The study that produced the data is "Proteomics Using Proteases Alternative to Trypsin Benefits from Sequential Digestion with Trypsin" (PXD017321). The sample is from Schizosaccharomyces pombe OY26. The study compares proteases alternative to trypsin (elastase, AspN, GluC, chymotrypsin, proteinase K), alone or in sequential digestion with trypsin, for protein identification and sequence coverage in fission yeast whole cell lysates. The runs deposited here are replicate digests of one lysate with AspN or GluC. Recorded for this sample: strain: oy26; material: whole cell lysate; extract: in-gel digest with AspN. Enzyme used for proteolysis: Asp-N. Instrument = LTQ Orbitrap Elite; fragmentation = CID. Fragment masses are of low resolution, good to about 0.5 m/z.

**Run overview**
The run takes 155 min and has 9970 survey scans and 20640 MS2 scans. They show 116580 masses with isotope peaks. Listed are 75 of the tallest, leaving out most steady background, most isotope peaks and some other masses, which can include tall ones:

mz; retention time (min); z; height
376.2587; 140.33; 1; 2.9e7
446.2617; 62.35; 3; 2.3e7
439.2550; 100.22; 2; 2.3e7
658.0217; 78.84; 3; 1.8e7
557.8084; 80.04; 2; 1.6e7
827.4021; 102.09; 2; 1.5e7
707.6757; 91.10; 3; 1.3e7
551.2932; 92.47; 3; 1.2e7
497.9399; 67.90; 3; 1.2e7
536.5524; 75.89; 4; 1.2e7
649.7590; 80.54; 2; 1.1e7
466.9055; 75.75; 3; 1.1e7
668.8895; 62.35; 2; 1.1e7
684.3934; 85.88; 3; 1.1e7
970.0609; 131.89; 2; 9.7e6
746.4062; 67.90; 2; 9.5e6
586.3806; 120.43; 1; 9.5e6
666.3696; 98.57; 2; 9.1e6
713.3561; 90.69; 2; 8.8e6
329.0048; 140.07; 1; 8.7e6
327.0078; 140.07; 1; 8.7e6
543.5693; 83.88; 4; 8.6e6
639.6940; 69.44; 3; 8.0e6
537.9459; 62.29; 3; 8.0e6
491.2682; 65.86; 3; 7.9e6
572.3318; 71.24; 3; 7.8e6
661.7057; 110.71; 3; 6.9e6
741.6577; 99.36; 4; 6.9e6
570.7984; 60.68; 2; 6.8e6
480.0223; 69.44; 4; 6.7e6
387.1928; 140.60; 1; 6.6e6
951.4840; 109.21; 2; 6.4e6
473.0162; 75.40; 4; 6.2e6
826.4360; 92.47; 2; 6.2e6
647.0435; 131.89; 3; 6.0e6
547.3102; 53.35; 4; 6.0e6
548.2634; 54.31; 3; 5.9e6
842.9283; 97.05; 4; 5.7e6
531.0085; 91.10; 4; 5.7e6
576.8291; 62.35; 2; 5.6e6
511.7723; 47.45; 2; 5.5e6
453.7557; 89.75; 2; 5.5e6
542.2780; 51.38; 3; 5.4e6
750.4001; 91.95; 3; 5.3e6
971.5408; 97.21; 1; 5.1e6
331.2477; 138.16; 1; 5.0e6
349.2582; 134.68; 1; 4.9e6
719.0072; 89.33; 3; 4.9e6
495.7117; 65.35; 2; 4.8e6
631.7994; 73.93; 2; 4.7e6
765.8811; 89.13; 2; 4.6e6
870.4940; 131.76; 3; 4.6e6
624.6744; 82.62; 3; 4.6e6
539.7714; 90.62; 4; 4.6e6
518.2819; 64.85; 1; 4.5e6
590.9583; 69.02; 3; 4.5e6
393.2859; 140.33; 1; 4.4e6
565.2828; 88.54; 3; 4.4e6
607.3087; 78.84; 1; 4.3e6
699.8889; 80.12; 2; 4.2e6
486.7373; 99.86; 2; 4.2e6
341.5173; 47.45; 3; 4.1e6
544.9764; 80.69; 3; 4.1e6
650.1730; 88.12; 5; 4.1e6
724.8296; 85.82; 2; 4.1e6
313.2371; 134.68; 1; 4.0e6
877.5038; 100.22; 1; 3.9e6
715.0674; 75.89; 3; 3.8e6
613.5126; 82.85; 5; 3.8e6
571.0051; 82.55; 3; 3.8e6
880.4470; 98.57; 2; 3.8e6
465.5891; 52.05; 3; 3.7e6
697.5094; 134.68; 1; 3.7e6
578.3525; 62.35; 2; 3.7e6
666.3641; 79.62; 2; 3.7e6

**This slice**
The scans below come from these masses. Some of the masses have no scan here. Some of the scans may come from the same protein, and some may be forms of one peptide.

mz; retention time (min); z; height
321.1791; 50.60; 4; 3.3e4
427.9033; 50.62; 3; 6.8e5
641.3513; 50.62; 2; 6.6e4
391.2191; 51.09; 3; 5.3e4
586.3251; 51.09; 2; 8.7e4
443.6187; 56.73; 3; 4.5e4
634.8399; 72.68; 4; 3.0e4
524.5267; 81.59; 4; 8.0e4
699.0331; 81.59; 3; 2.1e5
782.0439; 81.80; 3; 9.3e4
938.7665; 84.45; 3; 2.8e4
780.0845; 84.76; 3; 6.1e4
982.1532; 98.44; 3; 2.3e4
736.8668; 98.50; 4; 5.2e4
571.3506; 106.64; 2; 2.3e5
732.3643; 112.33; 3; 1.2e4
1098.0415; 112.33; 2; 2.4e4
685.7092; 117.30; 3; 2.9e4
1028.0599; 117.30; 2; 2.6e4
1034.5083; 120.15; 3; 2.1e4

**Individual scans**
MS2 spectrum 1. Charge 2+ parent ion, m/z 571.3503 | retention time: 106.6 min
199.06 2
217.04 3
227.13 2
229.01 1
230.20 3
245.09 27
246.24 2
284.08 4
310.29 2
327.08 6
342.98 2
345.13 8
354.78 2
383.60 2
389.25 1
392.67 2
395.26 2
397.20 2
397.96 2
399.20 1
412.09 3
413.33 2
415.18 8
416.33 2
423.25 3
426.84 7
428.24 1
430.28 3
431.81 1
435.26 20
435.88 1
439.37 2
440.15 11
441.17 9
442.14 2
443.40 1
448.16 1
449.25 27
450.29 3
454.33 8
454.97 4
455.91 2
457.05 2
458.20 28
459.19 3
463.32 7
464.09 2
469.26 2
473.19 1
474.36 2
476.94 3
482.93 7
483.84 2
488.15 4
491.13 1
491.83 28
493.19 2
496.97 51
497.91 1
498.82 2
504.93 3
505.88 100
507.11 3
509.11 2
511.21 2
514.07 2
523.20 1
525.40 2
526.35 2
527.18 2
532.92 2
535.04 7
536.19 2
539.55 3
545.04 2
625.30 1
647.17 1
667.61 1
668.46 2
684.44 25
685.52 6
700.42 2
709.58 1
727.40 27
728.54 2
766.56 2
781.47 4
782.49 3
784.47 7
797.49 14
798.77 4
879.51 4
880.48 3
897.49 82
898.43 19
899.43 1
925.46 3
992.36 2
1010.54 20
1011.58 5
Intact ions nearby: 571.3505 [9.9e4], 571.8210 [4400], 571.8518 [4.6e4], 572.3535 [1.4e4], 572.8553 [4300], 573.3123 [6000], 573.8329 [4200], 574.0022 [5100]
Top hit: DTQLIRGLLL
Estimated probability: 99%
Next best: none found
Source protein: T-complex protein 1 subunit zeta (cct6, O94515)
Peaks accounted for:
- 199.06: b2-H2O
- 217.04: b2
- 245.09: y2
- 327.08: b3-H2O
- 345.13: b3
- 397.20: y4-H2O
- 415.18: y4
- 416.33: y4 M+1
- 430.28: a4
- 440.15: b4-H2O
- 449.25: b8(2+)
- 458.20: b4
- 459.19: b4 M+1
- 463.32: y8(2+)
- 496.97: b9-H2O(2+)
- 505.88: b9(2+)
- 684.44: y6
- 685.52: y6 M+1
- 727.40: b6
- 728.54: b6 M+1
- 784.47: b7
- 797.49: y7
- 879.51: b8-H2O
- 897.49: b8
- 898.43: b8 M+1
- 1010.54: b9
- 1011.58: b9 M+1

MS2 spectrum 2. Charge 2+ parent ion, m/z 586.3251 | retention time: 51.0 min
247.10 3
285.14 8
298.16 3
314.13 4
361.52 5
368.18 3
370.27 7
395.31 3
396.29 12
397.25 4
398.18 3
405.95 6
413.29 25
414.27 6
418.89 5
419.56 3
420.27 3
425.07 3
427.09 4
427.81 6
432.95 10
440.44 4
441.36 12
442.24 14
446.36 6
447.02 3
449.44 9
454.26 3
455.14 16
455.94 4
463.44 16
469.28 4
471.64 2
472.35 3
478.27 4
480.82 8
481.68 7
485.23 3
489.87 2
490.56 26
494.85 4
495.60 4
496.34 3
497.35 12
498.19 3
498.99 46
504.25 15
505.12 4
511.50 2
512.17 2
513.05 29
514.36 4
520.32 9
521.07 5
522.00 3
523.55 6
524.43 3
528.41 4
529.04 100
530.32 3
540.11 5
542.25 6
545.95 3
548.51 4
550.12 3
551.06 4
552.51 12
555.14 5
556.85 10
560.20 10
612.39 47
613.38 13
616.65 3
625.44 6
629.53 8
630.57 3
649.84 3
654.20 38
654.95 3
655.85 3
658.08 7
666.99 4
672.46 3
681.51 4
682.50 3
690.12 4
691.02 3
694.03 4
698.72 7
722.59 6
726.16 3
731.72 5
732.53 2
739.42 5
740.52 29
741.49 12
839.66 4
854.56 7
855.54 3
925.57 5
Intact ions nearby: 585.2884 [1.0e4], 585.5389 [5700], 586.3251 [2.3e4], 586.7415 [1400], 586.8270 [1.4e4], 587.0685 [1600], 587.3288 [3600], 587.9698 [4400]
Top hit: DGLRAVKNAVE
Estimated probability: 99%
Next best: none found
Source protein: T-complex protein 1 subunit zeta (cct6, O94515)
Peaks accounted for:
- 247.10: y2
- 442.24: b4
- 463.44: b9(2+)
- 513.05: b10(2+) or b5
- 529.04: y10(2+)
- 560.20: y5
- 612.39: b6
- 613.38: b6 M+1
- 740.52: b7
- 741.49: b7 M+1
- 854.56: b8
- 855.54: b8 M+1
- 925.57: b9

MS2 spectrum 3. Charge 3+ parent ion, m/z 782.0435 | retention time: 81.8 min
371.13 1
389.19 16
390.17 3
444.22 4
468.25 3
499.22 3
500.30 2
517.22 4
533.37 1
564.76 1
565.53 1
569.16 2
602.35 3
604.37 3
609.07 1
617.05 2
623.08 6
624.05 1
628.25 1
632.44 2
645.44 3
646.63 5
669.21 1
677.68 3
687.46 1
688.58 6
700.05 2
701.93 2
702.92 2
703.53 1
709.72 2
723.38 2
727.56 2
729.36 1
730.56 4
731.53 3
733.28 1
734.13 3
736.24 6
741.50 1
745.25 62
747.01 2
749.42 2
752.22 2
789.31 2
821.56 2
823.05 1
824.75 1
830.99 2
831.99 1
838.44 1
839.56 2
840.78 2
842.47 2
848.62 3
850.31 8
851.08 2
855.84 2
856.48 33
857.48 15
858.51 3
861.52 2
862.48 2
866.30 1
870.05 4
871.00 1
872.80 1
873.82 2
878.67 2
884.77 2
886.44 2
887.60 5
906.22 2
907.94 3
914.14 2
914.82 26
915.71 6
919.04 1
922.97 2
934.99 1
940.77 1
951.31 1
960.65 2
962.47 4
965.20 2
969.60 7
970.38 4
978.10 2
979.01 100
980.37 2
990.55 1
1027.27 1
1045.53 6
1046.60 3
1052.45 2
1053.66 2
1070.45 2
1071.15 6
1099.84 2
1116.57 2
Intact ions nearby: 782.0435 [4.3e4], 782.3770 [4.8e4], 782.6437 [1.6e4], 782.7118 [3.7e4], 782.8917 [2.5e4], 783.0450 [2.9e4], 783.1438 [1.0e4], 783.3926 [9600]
Top hit: DEKAPSMGAKSLC[Carbamidomethyl]IPLEQPSGE
Estimated probability: 90%
Next best: none found
Source protein: Putative proline--tRNA ligase C19C7.06 (prs1, O60155)
Peaks accounted for:
- 389.19: y4
- 390.17: y4 M+1
- 517.22: y5
- 688.58: b13(2+)
- 745.25: b14(2+)
- 850.31: b16(2+) or y16-H2O(2+)
- 856.48: y8
- 857.48: y8 M+1
- 887.60: b9
- 914.82: b17(2+)
- 969.60: y9

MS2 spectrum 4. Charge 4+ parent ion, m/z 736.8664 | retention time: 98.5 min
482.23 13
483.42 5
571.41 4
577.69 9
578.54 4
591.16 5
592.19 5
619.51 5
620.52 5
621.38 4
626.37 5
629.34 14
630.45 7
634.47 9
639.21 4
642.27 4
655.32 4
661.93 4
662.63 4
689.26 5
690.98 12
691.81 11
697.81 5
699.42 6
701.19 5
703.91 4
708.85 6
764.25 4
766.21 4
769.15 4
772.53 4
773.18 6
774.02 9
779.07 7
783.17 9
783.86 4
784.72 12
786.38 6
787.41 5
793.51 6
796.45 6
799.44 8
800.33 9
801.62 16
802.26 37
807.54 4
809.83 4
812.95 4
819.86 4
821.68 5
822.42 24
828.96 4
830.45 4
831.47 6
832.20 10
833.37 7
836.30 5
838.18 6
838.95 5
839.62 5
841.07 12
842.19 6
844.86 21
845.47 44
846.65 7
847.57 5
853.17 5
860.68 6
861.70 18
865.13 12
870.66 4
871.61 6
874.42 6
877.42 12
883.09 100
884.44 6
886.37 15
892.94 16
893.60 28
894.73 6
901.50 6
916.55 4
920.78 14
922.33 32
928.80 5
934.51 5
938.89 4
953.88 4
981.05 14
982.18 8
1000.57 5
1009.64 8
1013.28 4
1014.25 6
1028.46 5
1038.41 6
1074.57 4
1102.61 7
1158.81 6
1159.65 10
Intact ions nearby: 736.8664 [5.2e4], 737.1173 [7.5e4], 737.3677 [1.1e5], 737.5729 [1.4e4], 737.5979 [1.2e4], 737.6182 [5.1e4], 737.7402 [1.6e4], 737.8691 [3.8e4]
Top hit: DAIIEGTTKC[Carbamidomethyl]AGC[Carbamidomethyl]GNLAKVWGLFGRSY
Estimated probability: 90%
Next best: none found
Source protein: Putative proline--tRNA ligase C19C7.06 (prs1, O60155)
Peaks accounted for:
- 482.23: y4
- 483.42: y4 M+1
- 629.34: y5
- 630.45: y5 M+1
- 784.72: y14(2+)
- 799.44: y7
- 801.62: b8
- 841.07: b24(3+)
- 844.86: y23(3+)
- 892.94: y16(2+) or b25(3+)

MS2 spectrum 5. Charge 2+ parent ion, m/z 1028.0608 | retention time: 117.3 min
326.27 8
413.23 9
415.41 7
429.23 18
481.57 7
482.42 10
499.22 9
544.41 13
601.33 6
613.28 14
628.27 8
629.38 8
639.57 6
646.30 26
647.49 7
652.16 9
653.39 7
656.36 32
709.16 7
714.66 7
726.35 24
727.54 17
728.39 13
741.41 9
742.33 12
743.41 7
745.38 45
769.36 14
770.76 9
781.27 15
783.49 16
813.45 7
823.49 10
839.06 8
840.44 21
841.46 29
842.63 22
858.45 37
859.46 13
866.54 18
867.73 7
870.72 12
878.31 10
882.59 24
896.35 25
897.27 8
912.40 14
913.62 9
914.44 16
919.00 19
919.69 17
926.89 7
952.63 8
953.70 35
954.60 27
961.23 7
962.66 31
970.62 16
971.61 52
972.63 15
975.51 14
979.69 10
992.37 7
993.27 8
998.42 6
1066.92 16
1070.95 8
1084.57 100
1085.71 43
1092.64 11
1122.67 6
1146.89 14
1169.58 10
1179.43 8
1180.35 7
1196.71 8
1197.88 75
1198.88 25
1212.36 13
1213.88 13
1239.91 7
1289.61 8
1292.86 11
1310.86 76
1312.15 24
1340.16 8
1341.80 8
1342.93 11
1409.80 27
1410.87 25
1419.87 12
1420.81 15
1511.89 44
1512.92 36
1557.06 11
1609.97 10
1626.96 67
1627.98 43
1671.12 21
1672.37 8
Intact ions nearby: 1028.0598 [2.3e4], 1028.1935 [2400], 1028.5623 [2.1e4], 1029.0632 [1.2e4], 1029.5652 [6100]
Top hit: DPTANFVIINQKGIDPLSL
Estimated probability: 99%
Next best: none found
Source protein: T-complex protein 1 subunit zeta (cct6, O94515)
Peaks accounted for:
- 429.23: y4
- 482.42: b5-NH3
- 499.22: b5
- 544.41: y5
- 628.27: b6-H2O
- 639.57: y6-H2O
- 646.30: b6
- 647.49: b6 M+1
- 656.36: y12(2+)
- 714.66: y7
- 745.38: b7
- 840.44: b8-H2O
- 841.46: b8-NH3
- 858.45: b8
- 859.46: b8 M+1
- 952.63: y9-H2O
- 962.66: b18(2+)
- 970.62: y9
- 971.61: b9
- 972.63: b9 M+1
- 1084.57: y10
- 1196.71: b11-NH3
- 1197.88: y11
- 1198.88: y11 M+1
- 1213.88: b11
- 1292.86: y12-H2O
- 1310.86: y12
- 1341.80: b12
- 1409.80: y13
- 1410.87: y13 M+1
- 1511.89: b14
- 1512.92: b14 M+1
- 1557.06: y14
- 1609.97: b15-NH3
- 1626.96: b15
- 1627.98: b15 M+1
- 1671.12: y15

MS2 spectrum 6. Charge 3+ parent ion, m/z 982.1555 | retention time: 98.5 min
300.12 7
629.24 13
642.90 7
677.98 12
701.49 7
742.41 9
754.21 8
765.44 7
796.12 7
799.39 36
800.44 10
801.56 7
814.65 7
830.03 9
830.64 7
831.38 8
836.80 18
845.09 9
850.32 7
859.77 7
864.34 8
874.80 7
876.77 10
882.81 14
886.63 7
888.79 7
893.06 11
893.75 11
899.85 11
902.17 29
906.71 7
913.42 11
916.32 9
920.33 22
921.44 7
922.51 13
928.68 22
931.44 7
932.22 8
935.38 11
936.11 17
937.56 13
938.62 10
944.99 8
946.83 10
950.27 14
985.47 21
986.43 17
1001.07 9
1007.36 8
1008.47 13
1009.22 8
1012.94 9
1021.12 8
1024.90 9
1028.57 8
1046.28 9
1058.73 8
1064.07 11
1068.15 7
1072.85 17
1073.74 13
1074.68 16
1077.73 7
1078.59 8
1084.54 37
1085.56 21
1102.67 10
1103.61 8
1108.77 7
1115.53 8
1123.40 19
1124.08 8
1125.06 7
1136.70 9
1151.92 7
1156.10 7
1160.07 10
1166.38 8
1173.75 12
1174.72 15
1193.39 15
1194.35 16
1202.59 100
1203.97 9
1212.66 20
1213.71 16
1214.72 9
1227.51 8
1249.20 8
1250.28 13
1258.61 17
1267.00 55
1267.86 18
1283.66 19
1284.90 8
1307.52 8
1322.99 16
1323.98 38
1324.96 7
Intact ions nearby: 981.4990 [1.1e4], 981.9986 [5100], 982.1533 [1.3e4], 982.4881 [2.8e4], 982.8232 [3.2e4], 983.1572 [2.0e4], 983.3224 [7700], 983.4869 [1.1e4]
Top hit: DAIIEGTTKC[Carbamidomethyl]AGC[Carbamidomethyl]GNLAKVWGLFGRSY
Estimated probability: 99%
Next best: none found
Source protein: Putative proline--tRNA ligase C19C7.06 (prs1, O60155)
Peaks accounted for:
- 300.12: b3
- 629.24: y5
- 742.41: y6
- 799.39: y7
- 800.44: y7 M+1
- 831.38: b16(2+)
- 864.34: y15(2+)
- 893.06: y16(2+) or b25(3+)
- 928.68: y17(2+)
- 931.44: b18(2+)
- 985.47: y8
- 986.43: y8 M+1
- 1008.47: y18(2+)
- 1084.54: y9
- 1085.56: y9 M+1
- 1173.75: y21(2+)
- 1202.59: y22(2+)
- 1212.66: y10
- 1213.71: y10 M+1
- 1267.00: y23(2+)
- 1283.66: y11

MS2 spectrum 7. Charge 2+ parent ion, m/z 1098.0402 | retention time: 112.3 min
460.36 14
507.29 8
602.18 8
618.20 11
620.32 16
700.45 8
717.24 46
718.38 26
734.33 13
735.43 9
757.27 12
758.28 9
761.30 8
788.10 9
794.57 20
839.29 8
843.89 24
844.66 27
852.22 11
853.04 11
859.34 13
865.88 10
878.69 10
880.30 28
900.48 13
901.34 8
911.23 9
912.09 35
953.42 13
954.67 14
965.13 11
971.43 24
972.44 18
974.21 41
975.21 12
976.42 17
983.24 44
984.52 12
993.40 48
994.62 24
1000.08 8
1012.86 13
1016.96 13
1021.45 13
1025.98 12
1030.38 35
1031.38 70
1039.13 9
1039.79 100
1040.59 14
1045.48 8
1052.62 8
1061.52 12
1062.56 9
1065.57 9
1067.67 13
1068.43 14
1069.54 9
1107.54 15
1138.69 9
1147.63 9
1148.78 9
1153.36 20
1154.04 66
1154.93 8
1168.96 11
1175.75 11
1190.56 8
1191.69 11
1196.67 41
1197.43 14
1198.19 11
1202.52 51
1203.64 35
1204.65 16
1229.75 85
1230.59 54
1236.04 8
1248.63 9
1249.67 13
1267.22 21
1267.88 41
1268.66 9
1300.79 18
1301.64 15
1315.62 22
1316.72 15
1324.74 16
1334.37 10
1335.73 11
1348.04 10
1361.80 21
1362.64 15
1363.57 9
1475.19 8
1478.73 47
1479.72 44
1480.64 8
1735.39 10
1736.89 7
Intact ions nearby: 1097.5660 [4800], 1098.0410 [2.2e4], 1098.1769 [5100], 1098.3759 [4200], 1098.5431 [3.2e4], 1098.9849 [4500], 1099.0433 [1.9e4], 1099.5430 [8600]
Top hit: DEEPFVYINPDDTSIKTIV
Estimated probability: 99%
Next best: none found
Source protein: Multisite-specific tRNA:(cytosine-C(5))-methyltransferase trm4b (trm4b, O13935)
Peaks accounted for:
- 460.36: y4
- 602.18: y11(2+)
- 618.20: b5
- 717.24: b6
- 718.38: b6 M+1
- 761.30: y7
- 852.22: a7
- 880.30: b7
- 993.40: b8
- 1107.54: b9
- 1202.52: y11
- 1203.64: y11 M+1
- 1315.62: y12
- 1316.72: y12 M+1
- 1478.73: y13
- 1479.72: y13 M+1

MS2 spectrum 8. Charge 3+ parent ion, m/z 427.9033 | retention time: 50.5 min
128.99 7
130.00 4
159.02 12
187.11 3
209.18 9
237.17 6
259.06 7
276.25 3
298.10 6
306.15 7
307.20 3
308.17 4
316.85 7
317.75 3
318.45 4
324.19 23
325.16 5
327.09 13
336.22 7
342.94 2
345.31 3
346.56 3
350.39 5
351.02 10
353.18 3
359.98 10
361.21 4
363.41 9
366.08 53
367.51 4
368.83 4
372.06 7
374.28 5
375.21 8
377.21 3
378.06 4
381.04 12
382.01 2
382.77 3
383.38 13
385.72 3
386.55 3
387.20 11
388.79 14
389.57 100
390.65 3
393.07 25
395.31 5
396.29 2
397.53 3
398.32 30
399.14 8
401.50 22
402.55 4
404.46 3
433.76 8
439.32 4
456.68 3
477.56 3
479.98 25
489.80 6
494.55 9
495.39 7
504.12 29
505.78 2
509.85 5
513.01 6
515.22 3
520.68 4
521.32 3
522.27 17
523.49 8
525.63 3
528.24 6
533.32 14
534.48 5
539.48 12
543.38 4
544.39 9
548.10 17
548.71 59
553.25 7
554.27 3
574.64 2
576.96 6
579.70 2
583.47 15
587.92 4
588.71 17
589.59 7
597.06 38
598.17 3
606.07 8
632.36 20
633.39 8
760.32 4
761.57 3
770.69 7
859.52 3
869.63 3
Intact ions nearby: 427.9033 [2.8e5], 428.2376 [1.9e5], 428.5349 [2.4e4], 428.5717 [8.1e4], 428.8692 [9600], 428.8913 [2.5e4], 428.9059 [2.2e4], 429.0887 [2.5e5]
Top hit: DAHVVKVKEWA
Estimated probability: 99%
Next best: none found
Source protein: Putative proline--tRNA ligase C19C7.06 (prs1, O60155)
Peaks accounted for:
- 187.11: b2
- 276.25: y2
- 324.19: b3
- 366.08: y9(3+)
- 375.21: b7(2+)
- 381.04: y6(2+)
- 387.20: y3-H2O
- 389.57: y10(3+)
- 479.98: y8(2+)
- 504.12: b9(2+)
- 522.27: b5
- 533.32: y4
- 534.48: y4 M+1
- 539.48: y9-H2O(2+)
- 548.71: y9(2+)
- 597.06: b10(2+)
- 632.36: y5
- 633.39: y5 M+1

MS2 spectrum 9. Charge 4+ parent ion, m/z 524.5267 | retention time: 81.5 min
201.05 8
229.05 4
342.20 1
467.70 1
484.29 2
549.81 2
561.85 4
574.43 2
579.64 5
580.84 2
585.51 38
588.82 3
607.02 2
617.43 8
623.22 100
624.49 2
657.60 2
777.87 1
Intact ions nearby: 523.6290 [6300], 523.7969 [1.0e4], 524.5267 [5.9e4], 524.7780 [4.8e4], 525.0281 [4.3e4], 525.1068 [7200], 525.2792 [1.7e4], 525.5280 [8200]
Top hit: DLLAKIQTNMYETAKAER
Estimated probability: 99%
Next best: none found
Source protein: Putative proline--tRNA ligase C19C7.06 (prs1, O60155)
Peaks accounted for:
- 201.05: a2
- 229.05: b2
- 342.20: b3
- 561.85: y14(3+)
- 585.51: y15(3+)
- 623.22: y16(3+)
- 657.60: y11(2+)

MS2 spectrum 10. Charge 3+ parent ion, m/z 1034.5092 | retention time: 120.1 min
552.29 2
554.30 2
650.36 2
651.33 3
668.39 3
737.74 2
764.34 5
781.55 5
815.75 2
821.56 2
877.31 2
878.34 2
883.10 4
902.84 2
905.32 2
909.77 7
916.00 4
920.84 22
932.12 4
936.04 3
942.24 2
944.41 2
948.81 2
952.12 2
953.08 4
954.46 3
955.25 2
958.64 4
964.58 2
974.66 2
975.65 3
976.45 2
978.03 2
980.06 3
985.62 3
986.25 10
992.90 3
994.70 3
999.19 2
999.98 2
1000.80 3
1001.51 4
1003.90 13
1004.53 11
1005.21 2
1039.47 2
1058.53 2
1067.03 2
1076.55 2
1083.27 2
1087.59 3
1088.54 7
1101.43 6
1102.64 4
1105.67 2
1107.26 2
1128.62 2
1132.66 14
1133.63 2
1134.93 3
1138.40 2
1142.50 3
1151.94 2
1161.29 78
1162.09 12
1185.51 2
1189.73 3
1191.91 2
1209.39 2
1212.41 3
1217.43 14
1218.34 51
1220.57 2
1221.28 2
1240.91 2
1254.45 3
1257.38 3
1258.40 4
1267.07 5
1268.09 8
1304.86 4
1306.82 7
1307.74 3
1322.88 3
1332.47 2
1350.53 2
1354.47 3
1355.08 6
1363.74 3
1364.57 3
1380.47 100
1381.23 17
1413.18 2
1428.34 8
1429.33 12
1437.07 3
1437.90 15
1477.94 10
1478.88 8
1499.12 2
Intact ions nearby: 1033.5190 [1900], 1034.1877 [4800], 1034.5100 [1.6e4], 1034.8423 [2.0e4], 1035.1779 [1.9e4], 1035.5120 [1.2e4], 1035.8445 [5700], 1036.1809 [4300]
Top hit: DLNPEVLGWAGSVYERTLGEEKYTFVE
Estimated probability: 99%
Next best: none found
Source protein: T-complex protein 1 subunit zeta (cct6, O94515)
Peaks accounted for:
- 668.39: b6
- 781.55: b7
- 920.84: y24(3+)
- 932.12: y15(2+)
- 975.65: y16(2+)
- 1003.90: y17(2+)
- 1039.47: y18(2+)
- 1101.43: y9
- 1132.66: y19(2+)
- 1161.29: y20(2+)
- 1217.43: y21(2+)
- 1380.47: y24(2+)
- 1428.34: b25(2+) or y25-H2O(2+)
- 1477.94: b26(2+)

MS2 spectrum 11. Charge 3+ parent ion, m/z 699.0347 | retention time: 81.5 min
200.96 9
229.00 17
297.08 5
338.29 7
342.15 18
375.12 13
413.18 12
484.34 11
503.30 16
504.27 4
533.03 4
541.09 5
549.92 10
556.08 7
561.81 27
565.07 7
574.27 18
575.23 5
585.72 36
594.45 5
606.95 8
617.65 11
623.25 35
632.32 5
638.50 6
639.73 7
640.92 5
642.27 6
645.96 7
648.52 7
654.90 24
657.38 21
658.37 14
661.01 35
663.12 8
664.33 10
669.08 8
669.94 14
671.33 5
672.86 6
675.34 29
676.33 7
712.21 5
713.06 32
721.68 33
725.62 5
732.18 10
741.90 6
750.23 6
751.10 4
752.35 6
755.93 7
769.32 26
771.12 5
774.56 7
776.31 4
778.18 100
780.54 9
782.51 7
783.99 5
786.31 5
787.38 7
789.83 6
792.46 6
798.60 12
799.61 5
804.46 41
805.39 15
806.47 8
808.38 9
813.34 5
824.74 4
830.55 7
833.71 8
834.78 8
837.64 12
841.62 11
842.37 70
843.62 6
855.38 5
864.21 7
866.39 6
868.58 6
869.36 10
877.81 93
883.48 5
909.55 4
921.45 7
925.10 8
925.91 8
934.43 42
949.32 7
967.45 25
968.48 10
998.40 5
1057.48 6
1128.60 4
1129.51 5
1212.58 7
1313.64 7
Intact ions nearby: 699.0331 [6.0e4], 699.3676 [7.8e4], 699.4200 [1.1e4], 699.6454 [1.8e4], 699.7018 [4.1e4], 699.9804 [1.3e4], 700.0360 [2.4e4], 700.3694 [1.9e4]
Same neutral mass as scan 9, in a different charge state and at about the same time. The peaks in common include that scan's b2, b3, y14(3+), y15(3+) and y16(3+).
Top hit: DLLAKIQTNMYETAKAER
Estimated probability: 99%
Next best: none found
Source protein: Putative proline--tRNA ligase C19C7.06 (prs1, O60155)
Peaks accounted for:
- 229.00: b2
- 342.15: b3
- 375.12: y3
- 413.18: b4
- 484.34: y8(2+)
- 503.30: y4
- 504.27: y4 M+1
- 549.92: y9(2+)
- 561.81: y14(3+)
- 574.27: y5
- 575.23: y5 M+1
- 585.72: y15(3+)
- 606.95: y10(2+)
- 623.25: y16(3+)
- 657.38: y11(2+) or y6-H2O
- 661.01: y17(3+)
- 675.34: y6
- 676.33: y6 M+1
- 721.68: y12(2+)
- 769.32: y13-NH3(2+) or y13-H2O(2+)
- 778.18: y13(2+)
- 782.51: b7
- 787.38: y7-NH3
- 804.46: y7
- 805.39: y7 M+1
- 842.37: y14(2+)
- 877.81: y15(2+)
- 883.48: b8
- 934.43: y16(2+)
- 967.45: y8
- 968.48: y8 M+1
- 1128.60: b10
- 1212.58: y10
- 1313.64: y11

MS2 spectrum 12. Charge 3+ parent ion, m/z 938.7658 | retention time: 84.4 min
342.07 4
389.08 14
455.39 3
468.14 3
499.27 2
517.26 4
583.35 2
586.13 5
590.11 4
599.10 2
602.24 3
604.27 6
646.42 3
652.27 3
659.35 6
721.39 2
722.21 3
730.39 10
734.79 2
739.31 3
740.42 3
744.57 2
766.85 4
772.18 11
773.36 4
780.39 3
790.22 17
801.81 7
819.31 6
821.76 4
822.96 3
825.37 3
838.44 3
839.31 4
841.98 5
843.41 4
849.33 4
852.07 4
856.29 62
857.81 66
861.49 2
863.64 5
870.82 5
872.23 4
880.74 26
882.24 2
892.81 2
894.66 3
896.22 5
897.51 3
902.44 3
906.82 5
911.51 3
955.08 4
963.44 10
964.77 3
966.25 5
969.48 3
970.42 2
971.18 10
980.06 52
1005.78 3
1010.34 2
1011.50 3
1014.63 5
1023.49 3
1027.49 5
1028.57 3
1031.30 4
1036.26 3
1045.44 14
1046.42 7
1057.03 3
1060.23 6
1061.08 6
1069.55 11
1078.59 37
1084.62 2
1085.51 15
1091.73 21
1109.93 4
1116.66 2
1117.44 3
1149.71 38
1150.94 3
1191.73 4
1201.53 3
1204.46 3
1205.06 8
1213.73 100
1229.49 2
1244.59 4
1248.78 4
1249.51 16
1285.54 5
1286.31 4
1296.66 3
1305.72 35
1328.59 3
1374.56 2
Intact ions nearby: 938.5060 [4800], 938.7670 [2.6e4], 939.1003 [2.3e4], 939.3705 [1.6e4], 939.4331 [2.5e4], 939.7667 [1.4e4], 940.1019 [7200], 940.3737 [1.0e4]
Compared with scan 3, this peptide measures about 470.17 Da heavier. The peaks in common include scan 3's y4, y5, y8 and y9. Shifted by that mass, divided by the ion's charge: that scan's b14(2+) to 980.06 (b18(2+) here), b17(2+) to 1149.71 (b21(2+) here).
Top hit: DEPEDEKAPSMGAKSLC[Carbamidomethyl]IPLEQPSGE
Estimated probability: 99%
Next best: none found
Source protein: Putative proline--tRNA ligase C19C7.06 (prs1, O60155)
Peaks accounted for:
- 342.07: b3
- 389.08: y4
- 517.26: y5
- 586.13: b5
- 856.29: y8
- 857.81: y24(3+)
- 969.48: y9
- 970.42: y9 M+1
- 971.18: b18-H2O(2+)
- 980.06: b18(2+)
- 1011.50: b9
- 1085.51: b20(2+)
- 1149.71: b21(2+)
- 1213.73: b22(2+)
- 1229.49: b11
- 1305.72: b24(2+)

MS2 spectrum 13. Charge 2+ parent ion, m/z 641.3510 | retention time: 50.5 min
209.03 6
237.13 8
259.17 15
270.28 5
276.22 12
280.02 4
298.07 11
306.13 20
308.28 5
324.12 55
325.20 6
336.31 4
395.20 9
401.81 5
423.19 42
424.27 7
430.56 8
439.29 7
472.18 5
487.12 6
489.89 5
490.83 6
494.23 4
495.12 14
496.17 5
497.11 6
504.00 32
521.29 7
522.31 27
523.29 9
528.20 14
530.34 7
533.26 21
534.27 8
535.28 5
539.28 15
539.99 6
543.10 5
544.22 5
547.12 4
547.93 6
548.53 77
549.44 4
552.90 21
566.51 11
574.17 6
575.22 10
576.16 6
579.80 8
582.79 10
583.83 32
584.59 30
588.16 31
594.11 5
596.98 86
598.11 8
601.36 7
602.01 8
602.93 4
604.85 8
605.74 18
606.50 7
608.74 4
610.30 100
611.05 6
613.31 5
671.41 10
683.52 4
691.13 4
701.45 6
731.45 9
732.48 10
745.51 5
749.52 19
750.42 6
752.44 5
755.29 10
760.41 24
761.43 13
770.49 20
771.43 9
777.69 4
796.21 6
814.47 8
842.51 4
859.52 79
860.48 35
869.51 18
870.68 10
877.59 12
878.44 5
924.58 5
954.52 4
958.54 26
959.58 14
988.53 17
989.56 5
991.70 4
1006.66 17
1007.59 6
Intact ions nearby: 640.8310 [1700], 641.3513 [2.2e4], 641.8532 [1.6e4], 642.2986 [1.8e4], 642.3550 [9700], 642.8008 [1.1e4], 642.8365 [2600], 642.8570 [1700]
The same neutral mass as scan 8, at another charge and at about the same time. Recurring here: scan 8's b3, b5, b9(2+), b10(2+), y2, y4 and y9(2+).
Top hit: DAHVVKVKEWA
Estimated probability: 99%
Next best: none found
Source protein: Putative proline--tRNA ligase C19C7.06 (prs1, O60155)
Peaks accounted for:
- 276.22: y2
- 306.13: b3-H2O
- 324.12: b3
- 395.20: a4
- 423.19: b4
- 424.27: b4 M+1
- 494.23: a5
- 504.00: b9(2+)
- 522.31: b5
- 523.29: b5 M+1
- 533.26: y4
- 534.27: y4 M+1
- 548.53: y9(2+)
- 583.83: y10(2+)
- 596.98: b10(2+)
- 731.45: b7-H2O
- 732.48: b7-NH3
- 749.52: b7
- 750.42: b7 M+1
- 760.41: y6
- 761.43: y6 M+1
- 842.51: y7-NH3
- 859.52: y7
- 860.48: y7 M+1
- 877.59: b8
- 878.44: b8 M+1
- 958.54: y8
- 959.58: y8 M+1
- 988.53: b9-H2O
- 1006.66: b9
- 1007.59: b9 M+1

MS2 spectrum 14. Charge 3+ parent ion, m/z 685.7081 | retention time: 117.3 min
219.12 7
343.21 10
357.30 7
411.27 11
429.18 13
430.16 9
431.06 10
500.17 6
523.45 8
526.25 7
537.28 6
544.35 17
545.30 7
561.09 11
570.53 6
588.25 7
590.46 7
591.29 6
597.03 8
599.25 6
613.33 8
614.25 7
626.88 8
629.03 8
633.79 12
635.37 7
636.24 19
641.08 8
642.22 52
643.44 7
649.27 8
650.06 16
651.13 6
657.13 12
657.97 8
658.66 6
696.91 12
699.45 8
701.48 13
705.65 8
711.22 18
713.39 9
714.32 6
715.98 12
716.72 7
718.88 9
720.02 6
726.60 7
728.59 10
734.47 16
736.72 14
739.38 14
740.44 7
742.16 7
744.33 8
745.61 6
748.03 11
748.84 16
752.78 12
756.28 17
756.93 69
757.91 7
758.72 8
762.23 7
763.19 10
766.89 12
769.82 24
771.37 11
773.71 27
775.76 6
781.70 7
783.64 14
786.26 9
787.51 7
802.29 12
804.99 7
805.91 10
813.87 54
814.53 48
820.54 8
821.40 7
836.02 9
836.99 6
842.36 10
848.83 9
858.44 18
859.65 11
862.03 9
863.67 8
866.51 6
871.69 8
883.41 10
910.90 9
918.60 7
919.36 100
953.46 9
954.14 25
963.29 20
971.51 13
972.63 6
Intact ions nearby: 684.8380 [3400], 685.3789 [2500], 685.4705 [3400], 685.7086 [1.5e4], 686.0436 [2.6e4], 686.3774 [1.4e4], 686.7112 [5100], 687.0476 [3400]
Same neutral mass as scan 5, at another charge and at about the same time. Shared peaks include that scan's b8, b9, y4 and y5.
Top hit: DPTANFVIINQKGIDPLSL
Estimated probability: 99%
Next best: none found
Source protein: T-complex protein 1 subunit zeta (cct6, O94515)
Peaks accounted for:
- 219.12: y2
- 411.27: y4-H2O
- 429.18: y4
- 526.25: y5-H2O
- 544.35: y5
- 545.30: y5 M+1
- 705.65: y13(2+)
- 813.87: b15(2+)
- 836.02: y15(2+)
- 842.36: y8
- 858.44: b8
- 871.69: y16(2+)
- 919.36: b17(2+)
- 971.51: b9
- 972.63: b9 M+1

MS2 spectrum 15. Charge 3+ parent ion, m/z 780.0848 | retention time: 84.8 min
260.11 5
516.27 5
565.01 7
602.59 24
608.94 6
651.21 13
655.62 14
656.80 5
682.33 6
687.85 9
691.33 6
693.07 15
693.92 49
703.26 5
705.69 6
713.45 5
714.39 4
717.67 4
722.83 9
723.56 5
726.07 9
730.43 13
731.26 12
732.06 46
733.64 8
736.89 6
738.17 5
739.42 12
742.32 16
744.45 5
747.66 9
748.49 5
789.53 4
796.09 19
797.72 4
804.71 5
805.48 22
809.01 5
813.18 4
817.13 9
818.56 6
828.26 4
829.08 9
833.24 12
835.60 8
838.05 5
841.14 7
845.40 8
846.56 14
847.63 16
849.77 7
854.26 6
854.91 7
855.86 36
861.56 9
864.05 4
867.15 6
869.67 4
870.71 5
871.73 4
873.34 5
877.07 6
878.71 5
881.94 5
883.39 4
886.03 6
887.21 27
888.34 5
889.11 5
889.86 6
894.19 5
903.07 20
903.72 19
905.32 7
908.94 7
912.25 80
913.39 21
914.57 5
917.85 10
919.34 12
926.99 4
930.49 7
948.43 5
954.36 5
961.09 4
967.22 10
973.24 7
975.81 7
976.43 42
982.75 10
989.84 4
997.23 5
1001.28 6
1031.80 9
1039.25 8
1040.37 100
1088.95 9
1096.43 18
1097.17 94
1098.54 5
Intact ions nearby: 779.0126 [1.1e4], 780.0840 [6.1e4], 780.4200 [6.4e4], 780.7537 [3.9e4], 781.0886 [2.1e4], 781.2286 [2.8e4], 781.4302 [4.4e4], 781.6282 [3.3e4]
Top hit: DPKSATILIHGPNTYTIQQIQ
Estimated probability: 90%
Next best: none found
Source protein: T-complex protein 1 subunit zeta (cct6, O94515)
Peaks accounted for:
- 260.11: y2
- 516.27: y4
- 651.21: b18(3+)
- 693.92: b19(3+)
- 730.43: y6
- 796.09: b15-H2O(2+)
- 846.56: b16-H2O(2+)
- 855.86: b16(2+)
- 903.07: b17-H2O(2+)
- 912.25: b17(2+)
- 967.22: b18-H2O(2+)
- 976.43: b18(2+)
- 1040.37: b19(2+)

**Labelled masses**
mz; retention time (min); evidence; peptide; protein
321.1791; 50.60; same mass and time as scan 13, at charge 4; DAHVVKVKEWA; prs1
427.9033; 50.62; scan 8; DAHVVKVKEWA; prs1
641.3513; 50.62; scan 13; DAHVVKVKEWA; prs1
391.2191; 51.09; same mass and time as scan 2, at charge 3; DGLRAVKNAVE; cct6
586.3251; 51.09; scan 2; DGLRAVKNAVE; cct6
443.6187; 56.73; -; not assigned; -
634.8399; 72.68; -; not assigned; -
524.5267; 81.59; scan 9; DLLAKIQTNMYETAKAER; prs1
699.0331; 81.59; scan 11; DLLAKIQTNMYETAKAER; prs1
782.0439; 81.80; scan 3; DEKAPSMGAKSLC[Carbamidomethyl]IPLEQPSGE; prs1
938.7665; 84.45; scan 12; DEPEDEKAPSMGAKSLC[Carbamidomethyl]IPLEQPSGE; prs1
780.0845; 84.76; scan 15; DPKSATILIHGPNTYTIQQIQ; cct6
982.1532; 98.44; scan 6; DAIIEGTTKC[Carbamidomethyl]AGC[Carbamidomethyl]GNLAKVWGLFGRSY; prs1
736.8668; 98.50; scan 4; DAIIEGTTKC[Carbamidomethyl]AGC[Carbamidomethyl]GNLAKVWGLFGRSY; prs1
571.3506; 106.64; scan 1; DTQLIRGLLL; cct6
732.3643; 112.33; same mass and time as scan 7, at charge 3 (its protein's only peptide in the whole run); DEEPFVYINPDDTSIKTIV; trm4b (rests on one peptide)
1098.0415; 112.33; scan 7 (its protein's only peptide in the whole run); DEEPFVYINPDDTSIKTIV; trm4b (rests on one peptide)
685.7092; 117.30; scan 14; DPTANFVIINQKGIDPLSL; cct6
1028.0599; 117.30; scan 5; DPTANFVIINQKGIDPLSL; cct6
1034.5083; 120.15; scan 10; DLNPEVLGWAGSVYERTLGEEKYTFVE; cct6

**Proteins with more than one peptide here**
- Scans 1, 2, 5, 10, 14 and 15: 5 peptides of T-complex protein 1 subunit zeta (cct6, O94515). These scans cover residues 201-210, 283-301, 337-363, 367-387 and 392-402 of its 535 residues.
- Scans 3, 4, 6, 8, 9, 11, 12 and 13: 5 peptides of Putative proline--tRNA ligase C19C7.06 (prs1, O60155). These scans cover residues 599-627 and 664-716 of its 716 residues.